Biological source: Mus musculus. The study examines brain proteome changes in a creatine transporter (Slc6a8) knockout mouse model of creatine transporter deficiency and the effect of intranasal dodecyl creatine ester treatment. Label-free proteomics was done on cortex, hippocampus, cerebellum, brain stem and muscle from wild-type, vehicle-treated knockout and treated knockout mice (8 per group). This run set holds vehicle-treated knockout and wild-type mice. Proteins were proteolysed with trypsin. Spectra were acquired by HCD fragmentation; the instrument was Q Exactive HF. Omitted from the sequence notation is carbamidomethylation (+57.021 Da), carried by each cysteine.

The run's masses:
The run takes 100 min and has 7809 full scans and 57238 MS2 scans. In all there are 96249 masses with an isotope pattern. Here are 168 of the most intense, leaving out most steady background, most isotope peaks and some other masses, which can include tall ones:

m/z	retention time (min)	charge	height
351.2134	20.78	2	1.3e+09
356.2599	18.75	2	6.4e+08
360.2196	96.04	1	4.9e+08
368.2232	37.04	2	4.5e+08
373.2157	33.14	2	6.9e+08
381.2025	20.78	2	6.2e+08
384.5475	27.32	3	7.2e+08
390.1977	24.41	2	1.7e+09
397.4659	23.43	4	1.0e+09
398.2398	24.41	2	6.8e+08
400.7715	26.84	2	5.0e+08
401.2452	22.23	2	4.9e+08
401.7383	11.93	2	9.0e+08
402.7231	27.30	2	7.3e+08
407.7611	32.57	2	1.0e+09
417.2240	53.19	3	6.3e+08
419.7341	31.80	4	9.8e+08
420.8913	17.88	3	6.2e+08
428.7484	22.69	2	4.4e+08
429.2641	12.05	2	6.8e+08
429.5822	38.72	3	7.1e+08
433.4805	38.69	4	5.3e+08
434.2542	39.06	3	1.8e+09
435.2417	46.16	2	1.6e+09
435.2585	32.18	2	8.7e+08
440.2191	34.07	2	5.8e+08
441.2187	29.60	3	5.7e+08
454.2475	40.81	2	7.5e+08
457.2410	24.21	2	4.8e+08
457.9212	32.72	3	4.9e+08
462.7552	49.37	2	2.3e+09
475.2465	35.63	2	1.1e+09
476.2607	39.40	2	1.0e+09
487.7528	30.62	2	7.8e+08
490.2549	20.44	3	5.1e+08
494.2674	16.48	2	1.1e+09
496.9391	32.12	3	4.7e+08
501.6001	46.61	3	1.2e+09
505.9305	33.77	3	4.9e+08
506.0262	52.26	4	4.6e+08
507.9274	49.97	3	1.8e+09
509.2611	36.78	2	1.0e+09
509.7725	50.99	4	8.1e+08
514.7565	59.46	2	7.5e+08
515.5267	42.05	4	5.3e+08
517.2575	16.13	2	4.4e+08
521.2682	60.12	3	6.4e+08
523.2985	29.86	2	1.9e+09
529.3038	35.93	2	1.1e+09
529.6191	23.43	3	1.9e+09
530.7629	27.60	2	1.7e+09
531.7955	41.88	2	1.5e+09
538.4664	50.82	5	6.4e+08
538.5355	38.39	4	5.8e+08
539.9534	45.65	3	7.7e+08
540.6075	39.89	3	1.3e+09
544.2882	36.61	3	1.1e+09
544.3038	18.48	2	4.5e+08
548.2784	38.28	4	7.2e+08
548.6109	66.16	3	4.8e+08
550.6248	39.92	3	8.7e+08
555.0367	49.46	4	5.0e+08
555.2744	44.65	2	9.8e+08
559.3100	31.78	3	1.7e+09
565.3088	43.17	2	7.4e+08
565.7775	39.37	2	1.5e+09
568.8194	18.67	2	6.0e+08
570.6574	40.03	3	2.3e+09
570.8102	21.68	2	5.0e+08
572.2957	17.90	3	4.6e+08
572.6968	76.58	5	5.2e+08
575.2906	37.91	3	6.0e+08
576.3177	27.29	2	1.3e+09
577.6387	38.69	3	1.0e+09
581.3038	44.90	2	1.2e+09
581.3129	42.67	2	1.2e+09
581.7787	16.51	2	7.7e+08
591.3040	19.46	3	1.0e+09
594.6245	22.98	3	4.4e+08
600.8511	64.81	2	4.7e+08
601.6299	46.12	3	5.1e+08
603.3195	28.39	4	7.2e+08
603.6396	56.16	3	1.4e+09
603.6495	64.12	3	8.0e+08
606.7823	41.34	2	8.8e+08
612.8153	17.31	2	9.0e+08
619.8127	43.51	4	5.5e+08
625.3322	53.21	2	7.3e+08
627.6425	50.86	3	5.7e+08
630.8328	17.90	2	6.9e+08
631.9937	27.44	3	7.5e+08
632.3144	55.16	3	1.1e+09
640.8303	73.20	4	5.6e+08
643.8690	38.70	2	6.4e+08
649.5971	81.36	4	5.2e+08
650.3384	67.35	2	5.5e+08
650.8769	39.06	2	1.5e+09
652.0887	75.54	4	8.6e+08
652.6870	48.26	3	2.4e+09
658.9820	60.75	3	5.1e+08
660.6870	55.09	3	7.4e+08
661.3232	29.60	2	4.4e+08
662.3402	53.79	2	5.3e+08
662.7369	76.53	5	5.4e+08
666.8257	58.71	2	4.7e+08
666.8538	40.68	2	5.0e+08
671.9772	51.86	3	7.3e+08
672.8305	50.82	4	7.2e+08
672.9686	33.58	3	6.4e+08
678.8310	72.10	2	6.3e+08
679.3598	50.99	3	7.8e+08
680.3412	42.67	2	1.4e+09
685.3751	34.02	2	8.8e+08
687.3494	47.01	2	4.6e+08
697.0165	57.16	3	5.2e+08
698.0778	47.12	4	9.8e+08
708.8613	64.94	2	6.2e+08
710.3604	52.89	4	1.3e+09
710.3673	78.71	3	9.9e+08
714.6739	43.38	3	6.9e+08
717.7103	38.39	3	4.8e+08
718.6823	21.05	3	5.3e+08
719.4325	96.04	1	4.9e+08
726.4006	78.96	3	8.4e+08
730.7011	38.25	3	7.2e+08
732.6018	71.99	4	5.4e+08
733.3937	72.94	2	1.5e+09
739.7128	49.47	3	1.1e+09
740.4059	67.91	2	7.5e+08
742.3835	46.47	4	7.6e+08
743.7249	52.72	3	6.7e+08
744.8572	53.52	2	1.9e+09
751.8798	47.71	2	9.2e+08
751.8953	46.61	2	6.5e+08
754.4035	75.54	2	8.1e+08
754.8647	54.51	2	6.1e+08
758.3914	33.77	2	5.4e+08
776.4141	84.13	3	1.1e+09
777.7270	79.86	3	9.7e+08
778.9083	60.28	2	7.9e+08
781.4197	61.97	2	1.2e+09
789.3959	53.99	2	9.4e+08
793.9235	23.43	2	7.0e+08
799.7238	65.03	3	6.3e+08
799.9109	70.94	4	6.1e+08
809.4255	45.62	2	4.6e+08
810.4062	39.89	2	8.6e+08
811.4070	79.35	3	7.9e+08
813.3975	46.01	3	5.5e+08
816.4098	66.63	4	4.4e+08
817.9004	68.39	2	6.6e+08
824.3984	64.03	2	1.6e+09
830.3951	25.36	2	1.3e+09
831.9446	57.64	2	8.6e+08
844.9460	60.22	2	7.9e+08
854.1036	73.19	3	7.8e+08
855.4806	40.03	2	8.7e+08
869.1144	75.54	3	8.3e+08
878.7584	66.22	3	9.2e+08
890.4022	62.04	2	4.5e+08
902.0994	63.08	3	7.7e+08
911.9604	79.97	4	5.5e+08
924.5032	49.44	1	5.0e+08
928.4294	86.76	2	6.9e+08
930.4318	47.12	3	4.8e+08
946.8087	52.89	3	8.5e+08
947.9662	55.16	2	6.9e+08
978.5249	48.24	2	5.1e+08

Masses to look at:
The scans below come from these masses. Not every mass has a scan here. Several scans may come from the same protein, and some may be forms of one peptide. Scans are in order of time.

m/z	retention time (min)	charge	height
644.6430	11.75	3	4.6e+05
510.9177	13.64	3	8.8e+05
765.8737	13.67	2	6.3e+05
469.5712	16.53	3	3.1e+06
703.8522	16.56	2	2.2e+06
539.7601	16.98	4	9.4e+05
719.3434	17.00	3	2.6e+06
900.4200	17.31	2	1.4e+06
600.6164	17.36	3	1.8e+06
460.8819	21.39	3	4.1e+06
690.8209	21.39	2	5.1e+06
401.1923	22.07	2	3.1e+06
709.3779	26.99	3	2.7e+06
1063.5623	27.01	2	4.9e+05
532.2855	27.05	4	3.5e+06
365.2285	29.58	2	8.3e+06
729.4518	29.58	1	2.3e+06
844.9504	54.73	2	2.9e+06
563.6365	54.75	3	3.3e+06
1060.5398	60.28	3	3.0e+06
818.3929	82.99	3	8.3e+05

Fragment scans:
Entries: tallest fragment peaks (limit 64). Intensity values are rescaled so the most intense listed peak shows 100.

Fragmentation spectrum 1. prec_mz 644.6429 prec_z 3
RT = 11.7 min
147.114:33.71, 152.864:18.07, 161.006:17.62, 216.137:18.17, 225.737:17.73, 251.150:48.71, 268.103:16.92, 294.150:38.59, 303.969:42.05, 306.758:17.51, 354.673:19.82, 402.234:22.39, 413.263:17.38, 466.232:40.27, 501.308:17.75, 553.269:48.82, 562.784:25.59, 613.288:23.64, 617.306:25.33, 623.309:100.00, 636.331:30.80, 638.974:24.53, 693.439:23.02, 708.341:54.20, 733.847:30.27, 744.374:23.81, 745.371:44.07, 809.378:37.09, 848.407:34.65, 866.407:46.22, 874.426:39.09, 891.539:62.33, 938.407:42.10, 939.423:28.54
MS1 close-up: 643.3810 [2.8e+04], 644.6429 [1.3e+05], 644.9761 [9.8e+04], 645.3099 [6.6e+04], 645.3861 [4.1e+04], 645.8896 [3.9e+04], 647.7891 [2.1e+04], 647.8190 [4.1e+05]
Ions assigned: 147.114 y_1 +K, 294.150 y_2 +M[Oxidation], 466.232 y_4 +TA, 809.378 y_7 +DID, 938.407 y_8 +E, 251.150 b_2 +LH, 708.341 b_6, 354.673 b_6++, 866.407 b_8 +AS, 733.847 b_13++, 402.234 y_4-CH4SO, 745.371 y_7-CH4SO, 848.407 b_8-H2O, 553.269 b_10-H2O++, 623.309 prec-CH4SO+++, 638.974 prec-NH3+++
Likeliest peptide: LHERGDASKEDIDTAM[Oxidation]K
Estimated confidence: 0.99
Protein: Hydroxyacyl-coenzyme A dehydrogenase, mitochondrial (Hadh, Q61425)

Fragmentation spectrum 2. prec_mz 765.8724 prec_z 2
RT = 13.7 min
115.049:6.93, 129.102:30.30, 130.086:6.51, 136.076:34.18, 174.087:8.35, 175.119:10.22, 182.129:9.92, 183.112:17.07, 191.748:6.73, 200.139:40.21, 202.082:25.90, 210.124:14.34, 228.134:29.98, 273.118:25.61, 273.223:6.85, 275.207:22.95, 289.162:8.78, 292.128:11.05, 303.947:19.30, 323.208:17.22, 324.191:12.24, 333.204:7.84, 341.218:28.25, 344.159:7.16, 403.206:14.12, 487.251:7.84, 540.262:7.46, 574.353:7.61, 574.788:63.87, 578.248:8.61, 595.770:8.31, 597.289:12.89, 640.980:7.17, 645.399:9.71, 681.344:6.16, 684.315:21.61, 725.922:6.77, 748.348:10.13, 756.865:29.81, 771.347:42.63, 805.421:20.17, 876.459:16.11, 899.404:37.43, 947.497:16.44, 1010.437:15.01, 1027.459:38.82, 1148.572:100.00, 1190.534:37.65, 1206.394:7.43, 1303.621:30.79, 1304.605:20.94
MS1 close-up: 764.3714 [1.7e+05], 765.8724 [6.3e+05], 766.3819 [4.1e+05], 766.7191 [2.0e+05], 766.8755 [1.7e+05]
Ions assigned: 175.119 y_1 +R, 289.162 y_2 +N, 403.206 y_3 +N, 540.262 y_4 +H, 597.289 y_5 +G, 684.315 y_6 +S, 771.347 y_7 +S, 899.404 y_8 +Q, 1027.459 y_9 +Q, 1190.534 y_10 +Y, 595.770 y_10++, 1303.621 y_11 +L, 228.134 b_2 +QV, 341.218 b_3 +L, 1010.437 y_9-NH3, 210.124 b_2-H2O, 323.208 b_3-H2O, 324.191 b_3-NH3, 487.251 b_4-NH3, 200.139 a_2, 756.865 prec-H2O++, 292.128 YQ internal, 344.159 QQS internal, 136.076 imm(Y)
Likeliest peptide: QVLYQQSSGHNNR
Estimated confidence: 0.99
Protein: Mammalian ependymin-related protein 1 (Epdr1, Q99M71)

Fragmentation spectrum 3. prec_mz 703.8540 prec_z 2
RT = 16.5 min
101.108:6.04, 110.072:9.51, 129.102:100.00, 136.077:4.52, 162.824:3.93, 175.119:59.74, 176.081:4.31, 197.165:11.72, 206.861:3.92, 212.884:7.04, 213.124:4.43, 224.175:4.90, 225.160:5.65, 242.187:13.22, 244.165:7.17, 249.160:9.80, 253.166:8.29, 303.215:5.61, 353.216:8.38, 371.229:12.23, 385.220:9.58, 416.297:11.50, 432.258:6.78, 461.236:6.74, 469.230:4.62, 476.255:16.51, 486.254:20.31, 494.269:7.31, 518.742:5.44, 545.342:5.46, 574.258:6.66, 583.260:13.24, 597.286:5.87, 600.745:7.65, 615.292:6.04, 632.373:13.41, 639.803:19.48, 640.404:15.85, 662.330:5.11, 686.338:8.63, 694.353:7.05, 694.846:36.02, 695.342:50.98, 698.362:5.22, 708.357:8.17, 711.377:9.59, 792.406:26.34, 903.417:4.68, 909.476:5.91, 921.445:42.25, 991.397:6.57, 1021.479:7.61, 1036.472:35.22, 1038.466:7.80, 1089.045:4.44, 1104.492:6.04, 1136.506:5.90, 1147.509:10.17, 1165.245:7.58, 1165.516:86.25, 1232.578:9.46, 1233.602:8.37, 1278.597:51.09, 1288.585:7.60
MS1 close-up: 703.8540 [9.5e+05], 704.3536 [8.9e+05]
Ions assigned: 175.119 y_1 +R, 303.215 y_2 +K, 416.297 y_3 +L, 545.342 y_4 +E, 632.373 y_5 +S, 792.406 y_6 +C, 921.445 y_7 +E, 1036.472 y_8 +D, 518.742 y_8++, 1165.516 y_9 +E, 583.260 y_9++, 1278.597 y_10 +L, 639.803 y_10++, 242.187 b_2 +KL, 371.229 b_3 +E, 486.254 b_4 +D, 615.292 b_5 +E, 991.397 b_8 +CSE, 1104.492 b_9 +L, 1232.578 b_10 +K, 1147.509 y_9-H2O, 574.258 y_9-H2O++, 224.175 b_2-H2O, 225.160 b_2-NH3, 353.216 b_3-H2O, 469.230 b_4-NH3, 597.286 b_5-H2O, 101.108 a_1, 694.846 prec-H2O++, 695.342 prec-NH3++
Likeliest peptide: KLEDECSELKR
Estimated confidence: 0.99
Protein: Myosin-7 (Myh7, Q91Z83)
Another precursor seems to contribute: LRDWHHEVSAR (2+, m/z 703.36): 385.220 b_3, 432.258 y_4, 698.362 y_6, 708.357 b_5

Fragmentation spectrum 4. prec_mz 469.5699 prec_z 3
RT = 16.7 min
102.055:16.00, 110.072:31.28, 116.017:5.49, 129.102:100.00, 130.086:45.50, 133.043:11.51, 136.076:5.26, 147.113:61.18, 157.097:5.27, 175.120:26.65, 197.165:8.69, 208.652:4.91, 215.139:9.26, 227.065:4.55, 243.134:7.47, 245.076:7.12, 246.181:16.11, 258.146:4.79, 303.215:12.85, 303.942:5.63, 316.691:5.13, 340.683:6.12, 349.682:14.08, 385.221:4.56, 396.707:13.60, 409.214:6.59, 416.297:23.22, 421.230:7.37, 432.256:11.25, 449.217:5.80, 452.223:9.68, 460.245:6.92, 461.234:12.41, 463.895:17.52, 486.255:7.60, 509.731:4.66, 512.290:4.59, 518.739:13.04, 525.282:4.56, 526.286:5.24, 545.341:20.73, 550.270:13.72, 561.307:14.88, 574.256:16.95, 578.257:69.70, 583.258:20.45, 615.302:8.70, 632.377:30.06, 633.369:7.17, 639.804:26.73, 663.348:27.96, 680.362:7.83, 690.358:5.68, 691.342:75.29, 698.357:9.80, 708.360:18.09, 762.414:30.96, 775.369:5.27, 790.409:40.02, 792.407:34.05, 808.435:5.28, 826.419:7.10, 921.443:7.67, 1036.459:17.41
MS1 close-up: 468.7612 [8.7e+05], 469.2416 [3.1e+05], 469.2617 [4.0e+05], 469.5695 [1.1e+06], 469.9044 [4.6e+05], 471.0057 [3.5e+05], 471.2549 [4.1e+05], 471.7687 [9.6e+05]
Same neutral mass as scan 3, in a different charge state and at about the same time. Shared peaks include scan 3's y_4, y_5, y_6, y_7, y_8, y_8++, y_9++ and y_10++.
Ions assigned: 175.120 y_1 +R, 303.215 y_2 +K, 416.297 y_3 +L, 208.652 y_3++, 545.341 y_4 +E, 632.377 y_5 +S, 316.691 y_5++, 792.407 y_6 +C, 396.707 y_6++, 921.443 y_7 +E, 461.234 y_7++, 1036.459 y_8 +D, 518.739 y_8++, 583.258 y_9++ +E, 639.804 y_10++ +L, 486.255 b_4, 615.302 b_5 +E, 775.369 y_6-NH3, 452.223 y_7-H2O++, 509.731 y_8-H2O++, 574.256 y_9-H2O++, 463.895 prec-NH3+++, 102.055 imm(E), 133.043 imm(C(cam))
Likeliest peptide: KLEDECSELKR
Estimated confidence: 0.99
Protein: Myosin-7 (Myh7, Q91Z83)
Another precursor seems to contribute: LRDWHHEVSAR (3+, m/z 469.24): 385.221 b_3, 432.256 y_4, 698.357 y_6, 708.360 b_5

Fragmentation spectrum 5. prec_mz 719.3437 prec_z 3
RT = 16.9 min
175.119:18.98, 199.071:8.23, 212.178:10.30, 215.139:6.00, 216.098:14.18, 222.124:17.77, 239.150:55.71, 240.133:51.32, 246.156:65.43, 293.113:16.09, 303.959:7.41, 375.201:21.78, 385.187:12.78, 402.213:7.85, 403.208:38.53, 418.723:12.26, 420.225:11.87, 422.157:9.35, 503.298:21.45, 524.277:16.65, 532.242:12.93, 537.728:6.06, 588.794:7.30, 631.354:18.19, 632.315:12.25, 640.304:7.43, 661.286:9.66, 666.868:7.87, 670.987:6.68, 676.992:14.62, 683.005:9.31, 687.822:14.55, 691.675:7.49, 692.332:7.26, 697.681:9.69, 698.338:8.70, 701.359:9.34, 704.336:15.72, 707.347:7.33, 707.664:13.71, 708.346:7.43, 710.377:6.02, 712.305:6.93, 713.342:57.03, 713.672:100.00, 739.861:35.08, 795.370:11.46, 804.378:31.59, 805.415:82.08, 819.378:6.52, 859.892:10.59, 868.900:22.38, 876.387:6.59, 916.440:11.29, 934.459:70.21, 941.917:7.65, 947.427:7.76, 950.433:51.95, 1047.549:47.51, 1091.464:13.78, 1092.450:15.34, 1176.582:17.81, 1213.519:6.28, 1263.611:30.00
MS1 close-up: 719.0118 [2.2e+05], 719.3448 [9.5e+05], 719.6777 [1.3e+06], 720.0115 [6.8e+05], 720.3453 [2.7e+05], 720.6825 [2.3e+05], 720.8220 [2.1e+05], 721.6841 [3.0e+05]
Ions assigned: 175.119 y_1 +R, 246.156 y_2 +A, 375.201 y_3 +E, 503.298 y_4 +K, 631.354 y_5 +Q, 805.415 y_7 +SS, 403.208 y_7++, 934.459 y_8 +E, 1047.549 y_9 +L, 524.277 y_9++, 1176.582 y_10 +E, 588.794 y_10++, 1263.611 y_11 +S, 632.315 y_11++, 739.861 y_13++ +SQ, 804.378 y_14++ +E, 868.900 y_15++ +E, 950.433 y_16++ +Y, 420.225 b_3 +QKY, 701.359 y_6-NH3, 916.440 y_8-H2O, 687.822 y_12-NH3++, 795.370 y_14-H2O++, 859.892 y_15-H2O++, 941.917 y_16-NH3++, 239.150 b_2-H2O, 240.133 b_2-NH3, 402.213 b_3-H2O, 532.242 b_4-NH3, 661.286 b_5-NH3, 876.387 b_7-NH3, 1091.464 b_9-H2O, 1092.450 b_9-NH3, 947.427 b_16-NH3++, 713.342 prec-H2O+++, 713.672 prec-NH3+++, 216.098 SQ internal, 293.113 YE internal, 422.157 YEE internal
Likeliest peptide: QKYEESQSELESSQKEAR
Estimated confidence: 0.99
Protein: Myosin-7 (Myh7, Q91Z83) (or a close relative)

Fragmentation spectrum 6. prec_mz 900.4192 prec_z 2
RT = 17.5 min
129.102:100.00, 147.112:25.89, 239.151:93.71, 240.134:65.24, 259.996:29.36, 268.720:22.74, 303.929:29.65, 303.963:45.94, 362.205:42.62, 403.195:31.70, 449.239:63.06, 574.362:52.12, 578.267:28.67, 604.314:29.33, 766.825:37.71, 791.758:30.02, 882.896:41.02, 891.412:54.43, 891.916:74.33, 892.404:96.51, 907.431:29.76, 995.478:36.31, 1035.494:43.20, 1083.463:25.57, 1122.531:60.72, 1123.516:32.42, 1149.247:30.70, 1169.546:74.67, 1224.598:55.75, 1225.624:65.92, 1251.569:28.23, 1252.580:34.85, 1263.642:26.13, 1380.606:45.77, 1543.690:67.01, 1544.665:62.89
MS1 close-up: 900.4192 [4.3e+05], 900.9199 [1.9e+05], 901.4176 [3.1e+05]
Compared with scan 5, this peptide measures about 356.19 Da lighter. Shifted by that mass: scan 5's y_4 to 147.112 (y_1 here), y_7 to 449.239 (y_4 here), y_8 to 578.267 (y_5 here), y_11 to 907.431 (y_8 here).
Ions assigned: 147.112 y_1 +K, 362.205 y_3 +SQ, 449.239 y_4 +S, 578.267 y_5 +E, 907.431 y_8 +SEL, 1035.494 y_9 +Q, 1122.531 y_10 +S, 1251.569 y_11 +E, 1380.606 y_12 +E, 1543.690 y_13 +Y, 129.102 y_1-H2O, 239.151 b_2-H2O, 240.134 b_2-NH3, 403.195 b_3-NH3, 891.412 prec-H2O++, 891.916 prec-NH3++, 1252.580 y_11 isotope
Likeliest peptide: QKYEESQSELESSQK
Estimated confidence: 0.99
Protein: Myosin-7 (Myh7, Q91Z83) (or a close relative)

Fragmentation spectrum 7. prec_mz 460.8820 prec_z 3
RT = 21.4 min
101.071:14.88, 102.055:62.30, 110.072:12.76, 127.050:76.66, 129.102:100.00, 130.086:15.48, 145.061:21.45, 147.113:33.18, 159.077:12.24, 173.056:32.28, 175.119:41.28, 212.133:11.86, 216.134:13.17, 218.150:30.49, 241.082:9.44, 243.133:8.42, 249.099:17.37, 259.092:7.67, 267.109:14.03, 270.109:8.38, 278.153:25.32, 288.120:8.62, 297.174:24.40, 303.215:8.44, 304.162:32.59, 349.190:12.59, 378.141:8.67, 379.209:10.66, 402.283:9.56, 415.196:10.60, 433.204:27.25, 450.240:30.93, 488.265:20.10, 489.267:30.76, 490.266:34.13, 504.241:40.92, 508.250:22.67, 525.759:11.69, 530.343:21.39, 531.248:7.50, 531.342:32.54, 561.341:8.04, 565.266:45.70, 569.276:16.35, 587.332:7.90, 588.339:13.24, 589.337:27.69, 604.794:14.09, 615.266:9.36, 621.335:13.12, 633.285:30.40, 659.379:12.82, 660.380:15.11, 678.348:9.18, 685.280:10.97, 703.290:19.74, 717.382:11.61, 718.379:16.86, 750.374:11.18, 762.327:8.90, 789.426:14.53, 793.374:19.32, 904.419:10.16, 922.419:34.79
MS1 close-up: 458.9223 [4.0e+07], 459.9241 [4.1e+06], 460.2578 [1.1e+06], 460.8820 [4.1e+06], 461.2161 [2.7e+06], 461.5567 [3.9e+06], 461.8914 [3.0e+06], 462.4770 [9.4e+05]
Ions assigned: 147.113 y_1 +K, 278.153 y_2 +M, 349.190 y_3 +A, 450.240 y_4 +T, 565.266 y_5 +D, 678.348 y_6 +I, 793.374 y_7 +D, 922.419 y_8 +E, 525.759 y_9++ +K, 569.276 y_10++ +S, 604.794 y_11++ +A, 173.056 b_2 +GD, 703.290 b_7, 129.102 y_1-H2O, 130.086 y_1-NH3, 685.280 b_7-H2O, 145.061 a_2, 270.109 DTA-H2O internal, 288.120 DTA internal, 102.055 imm(E)
Likeliest peptide: GDASKEDIDTAMK
Estimated confidence: 0.99
Protein: Hydroxyacyl-coenzyme A dehydrogenase, mitochondrial (Hadh, Q61425)
Another precursor seems to contribute: IQHELEEAEER (3+, m/z 461.56): 175.119 y_1, 304.162 y_2, 379.209 b_3, 433.204 y_3, 504.241 y_4, 508.250 b_4, 621.335 b_5, 633.285 y_5, 750.374 b_6, 762.327 y_6

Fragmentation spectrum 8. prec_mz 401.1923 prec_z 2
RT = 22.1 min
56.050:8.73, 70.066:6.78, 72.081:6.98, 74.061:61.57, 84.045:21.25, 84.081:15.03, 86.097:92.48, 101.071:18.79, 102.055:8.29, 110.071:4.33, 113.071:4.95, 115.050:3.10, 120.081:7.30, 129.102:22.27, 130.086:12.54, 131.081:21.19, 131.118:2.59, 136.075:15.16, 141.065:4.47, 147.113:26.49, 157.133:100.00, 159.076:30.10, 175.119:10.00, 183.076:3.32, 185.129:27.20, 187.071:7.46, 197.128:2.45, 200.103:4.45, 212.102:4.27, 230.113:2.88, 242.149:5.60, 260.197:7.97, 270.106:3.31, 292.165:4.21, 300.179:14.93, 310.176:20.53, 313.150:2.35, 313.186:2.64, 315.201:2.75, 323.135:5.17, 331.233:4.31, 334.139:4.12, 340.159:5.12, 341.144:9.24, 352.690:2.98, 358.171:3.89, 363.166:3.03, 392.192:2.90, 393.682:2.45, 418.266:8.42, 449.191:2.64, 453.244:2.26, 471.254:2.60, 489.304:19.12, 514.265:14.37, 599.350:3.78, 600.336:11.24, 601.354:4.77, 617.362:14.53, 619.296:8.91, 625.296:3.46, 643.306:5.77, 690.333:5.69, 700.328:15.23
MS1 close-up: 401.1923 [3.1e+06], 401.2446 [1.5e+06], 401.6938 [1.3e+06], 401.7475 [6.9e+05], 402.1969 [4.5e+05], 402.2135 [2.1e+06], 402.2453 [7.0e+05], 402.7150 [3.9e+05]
Ions assigned: 147.113 y_1 +K, 310.176 y_2 +Y, 514.265 y_4 +GF, 643.306 y_5 +E, 700.328 y_6 +G, 159.076 b_2 +TG, 129.102 y_1-H2O, 130.086 y_1-NH3, 292.165 y_2-H2O, 625.296 y_5-H2O, 313.150 y_5-H2O++, 141.065 b_2-H2O, 270.106 b_3-H2O, 74.061 a_1, 131.081 a_2, 334.139 EGF internal, 84.045 imm(E-H2O), 84.081 imm(K-NH3), 102.055 imm(E), 120.081 imm(F), 136.075 imm(Y)
Likeliest peptide: TGEGFYK
Estimated confidence: 0.99
Protein: Hydroxyacyl-coenzyme A dehydrogenase, mitochondrial (Hadh, Q61425)
Another precursor seems to contribute: ALQASALK (2+, m/z 401.24): 185.129 b_2, 260.197 y_2, 313.186 b_3, 331.233 y_3, 418.266 y_4, 471.254 b_5, 489.304 y_5, 617.362 y_6

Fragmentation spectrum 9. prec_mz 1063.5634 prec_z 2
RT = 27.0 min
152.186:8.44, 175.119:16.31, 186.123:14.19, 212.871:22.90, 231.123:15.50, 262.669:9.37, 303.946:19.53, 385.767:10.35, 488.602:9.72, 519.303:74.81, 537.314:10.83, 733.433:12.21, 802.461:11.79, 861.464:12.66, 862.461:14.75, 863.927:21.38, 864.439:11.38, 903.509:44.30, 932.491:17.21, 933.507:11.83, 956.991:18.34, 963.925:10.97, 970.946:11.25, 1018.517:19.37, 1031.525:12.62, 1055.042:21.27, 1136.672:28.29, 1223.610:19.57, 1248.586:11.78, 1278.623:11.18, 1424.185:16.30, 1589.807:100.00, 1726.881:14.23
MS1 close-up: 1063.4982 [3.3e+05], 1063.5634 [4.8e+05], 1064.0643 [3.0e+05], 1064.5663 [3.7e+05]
Ions assigned: 175.119 y_1 +R, 802.461 y_7, 903.509 y_8 +T, 1018.517 y_9 +D, 1589.807 y_14, 1726.881 y_15 +H, 863.927 y_15++, 537.314 b_5, 733.433 b_7 +PV, 1223.610 b_11, 519.303 b_5-H2O, 1055.042 prec-NH3++, 186.123 GK internal
Likeliest peptide: TLGKHPVSCKDTPGFIVNR
Estimated confidence: 0.90
Protein: Hydroxyacyl-coenzyme A dehydrogenase, mitochondrial (Hadh, Q61425)

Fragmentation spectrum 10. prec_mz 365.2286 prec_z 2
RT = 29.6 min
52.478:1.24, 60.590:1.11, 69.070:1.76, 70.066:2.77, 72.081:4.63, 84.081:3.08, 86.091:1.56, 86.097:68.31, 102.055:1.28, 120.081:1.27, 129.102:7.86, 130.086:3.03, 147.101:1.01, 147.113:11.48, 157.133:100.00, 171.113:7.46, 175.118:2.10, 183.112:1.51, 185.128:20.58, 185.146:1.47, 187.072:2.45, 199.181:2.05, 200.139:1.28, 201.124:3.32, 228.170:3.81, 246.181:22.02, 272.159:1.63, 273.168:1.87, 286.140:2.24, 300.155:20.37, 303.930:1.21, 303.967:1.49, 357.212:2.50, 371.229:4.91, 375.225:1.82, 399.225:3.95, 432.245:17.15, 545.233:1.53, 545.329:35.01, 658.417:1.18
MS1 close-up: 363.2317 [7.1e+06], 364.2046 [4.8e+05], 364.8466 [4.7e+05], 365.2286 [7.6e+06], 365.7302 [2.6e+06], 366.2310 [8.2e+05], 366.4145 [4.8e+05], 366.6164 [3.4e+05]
Ions assigned: 147.113 y_1 +K, 246.181 y_2 +V, 375.225 y_3 +E, 432.245 y_4 +G, 545.329 y_5 +L, 273.168 y_5++, 658.417 y_6 +I, 185.128 b_2 +AI, 129.102 y_1-H2O, 130.086 y_1-NH3, 228.170 y_2-H2O, 357.212 y_3-H2O, 157.133 a_2, 171.113 LG internal, 187.072 GE internal, 286.140 GEV internal, 300.155 LGE internal, 399.225 LGEV internal, 72.081 imm(V), 84.081 imm(K-NH3), 86.097 imm(L/I), 102.055 imm(E)
Likeliest peptide: AILGEVK
Estimated confidence: 0.99
Protein: Elongation factor 1-gamma (Eef1g, Q9D8N0)

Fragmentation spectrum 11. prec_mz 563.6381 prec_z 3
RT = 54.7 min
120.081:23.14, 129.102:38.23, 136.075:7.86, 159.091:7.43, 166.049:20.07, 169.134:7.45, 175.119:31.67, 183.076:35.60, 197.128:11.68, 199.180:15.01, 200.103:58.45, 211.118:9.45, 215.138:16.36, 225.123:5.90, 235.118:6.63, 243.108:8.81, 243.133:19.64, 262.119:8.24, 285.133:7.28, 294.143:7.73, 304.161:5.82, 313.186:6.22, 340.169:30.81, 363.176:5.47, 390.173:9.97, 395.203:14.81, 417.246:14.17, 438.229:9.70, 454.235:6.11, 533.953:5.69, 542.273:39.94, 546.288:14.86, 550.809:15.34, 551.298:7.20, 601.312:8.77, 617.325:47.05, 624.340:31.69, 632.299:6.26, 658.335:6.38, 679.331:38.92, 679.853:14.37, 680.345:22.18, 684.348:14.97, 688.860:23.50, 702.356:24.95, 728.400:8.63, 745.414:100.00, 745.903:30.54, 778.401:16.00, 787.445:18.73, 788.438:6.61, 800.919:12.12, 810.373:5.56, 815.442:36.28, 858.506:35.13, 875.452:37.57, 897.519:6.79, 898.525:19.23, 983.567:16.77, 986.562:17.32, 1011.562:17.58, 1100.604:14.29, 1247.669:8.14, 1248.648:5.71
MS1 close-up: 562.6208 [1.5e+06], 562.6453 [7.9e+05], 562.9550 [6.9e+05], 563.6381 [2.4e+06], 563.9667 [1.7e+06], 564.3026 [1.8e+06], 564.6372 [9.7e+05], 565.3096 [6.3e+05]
Ions assigned: 175.119 y_1 +R, 304.161 y_2 +E, 417.246 y_3 +I, 546.288 y_4 +E, 617.325 y_5 +A, 745.414 y_6 +K, 858.506 y_7 +I, 986.562 y_8 +Q, 1100.604 y_9 +N, 550.809 y_9++, 1247.669 y_10 +F, 624.340 y_10++, 688.860 y_11++ +E, 200.103 b_2 +AQ, 313.186 b_3 +L, 679.853 y_11-H2O++, 680.345 y_11-NH3++, 800.919 y_13-NH3++, 183.076 b_2-NH3, 215.138 LE-CO internal, 225.123 LE-H2O internal, 243.108 NQ internal, 243.133 LE internal, 262.119 FN internal, 120.081 imm(F)
Likeliest peptide: AQLEFNQIKAEIER
Estimated confidence: 0.99
Protein: Myosin-7 (Myh7, Q91Z83) (or a close relative)
Another precursor seems to contribute: ARPEFTLPVHFYGR (3+, m/z 563.97): 395.203 y_3, 542.273 y_4, 601.312 b_5, 679.331 y_5, 702.356 b_6, 778.401 y_6, 815.442 b_7, 875.452 y_7, 1011.562 b_9

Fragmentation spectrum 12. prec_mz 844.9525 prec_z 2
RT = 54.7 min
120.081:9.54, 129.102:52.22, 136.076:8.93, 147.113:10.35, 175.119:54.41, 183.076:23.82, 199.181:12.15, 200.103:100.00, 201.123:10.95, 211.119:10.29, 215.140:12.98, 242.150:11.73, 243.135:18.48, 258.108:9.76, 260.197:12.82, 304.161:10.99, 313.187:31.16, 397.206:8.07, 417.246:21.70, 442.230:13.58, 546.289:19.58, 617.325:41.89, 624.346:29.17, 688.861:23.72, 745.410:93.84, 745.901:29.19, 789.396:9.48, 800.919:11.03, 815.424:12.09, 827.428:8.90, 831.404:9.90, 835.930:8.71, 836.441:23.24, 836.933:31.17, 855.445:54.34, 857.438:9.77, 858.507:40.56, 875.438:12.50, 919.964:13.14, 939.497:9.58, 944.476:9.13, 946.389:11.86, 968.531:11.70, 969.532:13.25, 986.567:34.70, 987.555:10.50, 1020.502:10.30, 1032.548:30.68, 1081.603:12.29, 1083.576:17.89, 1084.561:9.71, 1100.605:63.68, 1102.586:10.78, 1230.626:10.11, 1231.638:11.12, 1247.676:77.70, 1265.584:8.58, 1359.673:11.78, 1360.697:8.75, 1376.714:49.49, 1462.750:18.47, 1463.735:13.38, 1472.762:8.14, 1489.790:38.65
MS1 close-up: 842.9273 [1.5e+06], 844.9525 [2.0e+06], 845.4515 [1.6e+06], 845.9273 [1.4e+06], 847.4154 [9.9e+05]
Same neutral mass as scan 11, at another charge and at about the same time. The peaks in common include that scan's y_4, y_5, y_7, y_8, y_9, y_10, y_10++ and y_11++.
Ions assigned: 175.119 y_1 +R, 304.161 y_2 +E, 417.246 y_3 +I, 546.289 y_4 +E, 617.325 y_5 +A, 858.507 y_7 +IK, 986.567 y_8 +Q, 1100.605 y_9 +N, 1247.676 y_10 +F, 624.346 y_10++, 1376.714 y_11 +E, 688.861 y_11++, 1489.790 y_12 +L, 200.103 b_2 +AQ, 313.187 b_3 +L, 442.230 b_4 +E, 831.404 b_7 +FNQ, 944.476 b_8 +I, 969.532 y_8-NH3, 1083.576 y_9-NH3, 1472.762 y_12-NH3, 800.919 y_13-NH3++, 183.076 b_2-NH3, 836.441 prec-NH3++, 215.140 LE-CO internal, 242.150 QL internal, 243.135 LE internal, 120.081 imm(F)
Likeliest peptide: AQLEFNQIKAEIER
Estimated confidence: 0.99
Protein: Myosin-7 (Myh7, Q91Z83) (or a close relative)

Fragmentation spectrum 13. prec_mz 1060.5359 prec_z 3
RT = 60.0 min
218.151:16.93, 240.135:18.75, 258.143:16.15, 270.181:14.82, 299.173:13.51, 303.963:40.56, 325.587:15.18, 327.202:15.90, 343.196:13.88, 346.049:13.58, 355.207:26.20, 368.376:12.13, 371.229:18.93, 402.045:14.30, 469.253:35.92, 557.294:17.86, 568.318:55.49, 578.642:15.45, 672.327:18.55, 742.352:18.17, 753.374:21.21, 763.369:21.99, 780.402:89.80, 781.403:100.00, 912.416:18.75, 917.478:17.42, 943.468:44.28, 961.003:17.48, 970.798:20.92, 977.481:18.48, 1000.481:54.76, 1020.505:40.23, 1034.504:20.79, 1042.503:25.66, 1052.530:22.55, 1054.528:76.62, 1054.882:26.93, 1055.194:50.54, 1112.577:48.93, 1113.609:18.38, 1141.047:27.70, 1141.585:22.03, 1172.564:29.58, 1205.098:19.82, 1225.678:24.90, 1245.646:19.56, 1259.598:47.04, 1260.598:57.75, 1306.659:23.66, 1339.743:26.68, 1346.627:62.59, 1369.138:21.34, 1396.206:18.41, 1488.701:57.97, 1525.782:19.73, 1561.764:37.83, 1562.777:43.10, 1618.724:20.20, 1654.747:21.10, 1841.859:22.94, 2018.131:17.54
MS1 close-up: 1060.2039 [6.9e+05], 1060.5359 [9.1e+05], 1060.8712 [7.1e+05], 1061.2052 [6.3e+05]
Ions assigned: 218.151 y_2 +AK, 355.207 y_3 +H, 469.253 y_4 +N, 568.318 y_5 +V, 780.402 y_7 +PD, 943.468 y_8 +Y, 1172.564 y_10 +TQ, 1259.598 y_11 +S, 1346.627 y_12 +S, 742.352 y_13++ +H, 1034.504 y_18++, 1141.047 y_20++ +NV, 1205.098 y_21++ +K, 270.181 b_3 +LGV, 371.229 b_4 +T, 557.294 b_6 +AD, 672.327 b_7 +D, 1112.577 b_11, 1225.678 b_12 +I, 917.478 b_17++, 961.003 b_18++ +S, 1306.659 b_24++, 763.369 y_7-NH3, 912.416 y_16-H2O++, 1245.646 y_22-H2O++, 753.374 b_8-H2O, 1054.528 prec-H2O+++, 240.135 GVT-H2O internal, 258.143 GVT internal, 327.202 NVI internal, 343.196 DVK internal, 1260.598 y_11 isotope
Likeliest peptide: LGVTADDVKNVIIWGN[Deamidated]HSSTQYPDVNHAK
Estimated confidence: 0.25
Protein: Malate dehydrogenase, cytoplasmic (Mdh1, P14152), if the peptide is right

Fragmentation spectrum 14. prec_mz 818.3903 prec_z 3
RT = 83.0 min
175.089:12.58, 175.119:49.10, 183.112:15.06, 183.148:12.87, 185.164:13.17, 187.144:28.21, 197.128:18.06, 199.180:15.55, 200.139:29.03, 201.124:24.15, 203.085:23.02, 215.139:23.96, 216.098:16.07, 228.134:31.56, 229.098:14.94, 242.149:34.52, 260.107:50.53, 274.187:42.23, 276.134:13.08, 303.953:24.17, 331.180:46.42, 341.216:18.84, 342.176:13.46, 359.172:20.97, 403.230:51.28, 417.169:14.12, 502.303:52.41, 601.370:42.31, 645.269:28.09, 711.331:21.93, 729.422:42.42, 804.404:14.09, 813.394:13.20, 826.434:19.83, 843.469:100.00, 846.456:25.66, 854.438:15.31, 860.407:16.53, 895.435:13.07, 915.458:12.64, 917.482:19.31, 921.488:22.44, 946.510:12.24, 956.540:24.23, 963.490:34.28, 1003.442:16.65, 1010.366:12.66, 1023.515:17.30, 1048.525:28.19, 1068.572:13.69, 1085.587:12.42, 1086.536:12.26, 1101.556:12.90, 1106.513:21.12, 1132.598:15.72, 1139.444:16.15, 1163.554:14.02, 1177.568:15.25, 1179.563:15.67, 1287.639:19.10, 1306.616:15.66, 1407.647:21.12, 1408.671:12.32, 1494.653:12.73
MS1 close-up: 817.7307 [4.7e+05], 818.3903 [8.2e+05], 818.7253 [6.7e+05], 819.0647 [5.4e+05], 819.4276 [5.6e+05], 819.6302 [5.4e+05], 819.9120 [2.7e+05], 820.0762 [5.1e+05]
Ions assigned: 175.119 y_1 +R, 274.187 y_2 +V, 403.230 y_3 +E, 502.303 y_4 +V, 601.370 y_5 +V, 729.422 y_6 +Q, 843.469 y_7 +N, 956.540 y_8 +I, 1085.587 y_9 +E, 1287.639 y_11 +SD, 203.085 b_2 +AM, 260.107 b_3 +G, 359.172 b_4 +V, 1003.442 b_10, 826.434 y_7-NH3, 1068.572 y_9-NH3, 175.089 a_2, 331.180 a_4, 342.176 NQV internal, 645.269 PMMGLD internal
Likeliest peptide: AMGVPMMGLDYSDEINQVVEVR
Estimated confidence: 0.99
Protein: Pregnancy zone protein (Pzp, Q61838)

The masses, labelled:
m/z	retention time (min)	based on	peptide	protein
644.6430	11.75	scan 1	LHERGDASKEDIDTAM[Oxidation]K	Hadh
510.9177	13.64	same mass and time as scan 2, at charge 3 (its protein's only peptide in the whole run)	QVLYQQSSGHNNR	Epdr1 (rests on one peptide)
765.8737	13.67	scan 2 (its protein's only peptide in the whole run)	QVLYQQSSGHNNR	Epdr1 (rests on one peptide)
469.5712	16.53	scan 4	KLEDECSELKR	Myh7
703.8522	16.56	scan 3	KLEDECSELKR	Myh7
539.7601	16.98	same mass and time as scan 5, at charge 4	QKYEESQSELESSQKEAR	Myh7 (or a close relative)
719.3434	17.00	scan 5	QKYEESQSELESSQKEAR	Myh7 (or a close relative)
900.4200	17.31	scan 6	QKYEESQSELESSQK	Myh7 (or a close relative)
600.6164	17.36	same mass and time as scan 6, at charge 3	QKYEESQSELESSQK	Myh7 (or a close relative)
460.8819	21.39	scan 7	GDASKEDIDTAMK	Hadh
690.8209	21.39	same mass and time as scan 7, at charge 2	GDASKEDIDTAMK	Hadh
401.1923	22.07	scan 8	TGEGFYK	Hadh
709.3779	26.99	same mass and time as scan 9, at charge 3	TLGKHPVSCKDTPGFIVNR	Hadh
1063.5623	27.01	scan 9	TLGKHPVSCKDTPGFIVNR	Hadh
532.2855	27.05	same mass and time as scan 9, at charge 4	TLGKHPVSCKDTPGFIVNR	Hadh
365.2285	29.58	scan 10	AILGEVK	Eef1g
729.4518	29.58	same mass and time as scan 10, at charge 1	AILGEVK	Eef1g
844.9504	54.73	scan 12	AQLEFNQIKAEIER	Myh7 (or a close relative)
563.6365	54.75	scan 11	AQLEFNQIKAEIER	Myh7 (or a close relative)
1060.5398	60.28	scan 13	LGVTADDVKNVIIWGN[Deamidated]HSSTQYPDVNHAK (only a guess)	Mdh1, if the peptide is right
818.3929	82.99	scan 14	AMGVPMMGLDYSDEINQVVEVR	Pzp

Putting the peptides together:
- Scans 1, 7, 8 and 9: 4 peptides of Hydroxyacyl-coenzyme A dehydrogenase, mitochondrial (Hadh, Q61425). These scans cover residues 203-221, 233-249 and 306-312 of its 314 residues.
- Scans 3, 4, 5, 6, 11 and 12: 4 peptides of Myosin-7 (Myh7, Q91Z83). These scans cover residues 942-952, 1458-1475 and 1561-1574 of its 1935 residues. 3 of the peptides could also come from a close relative.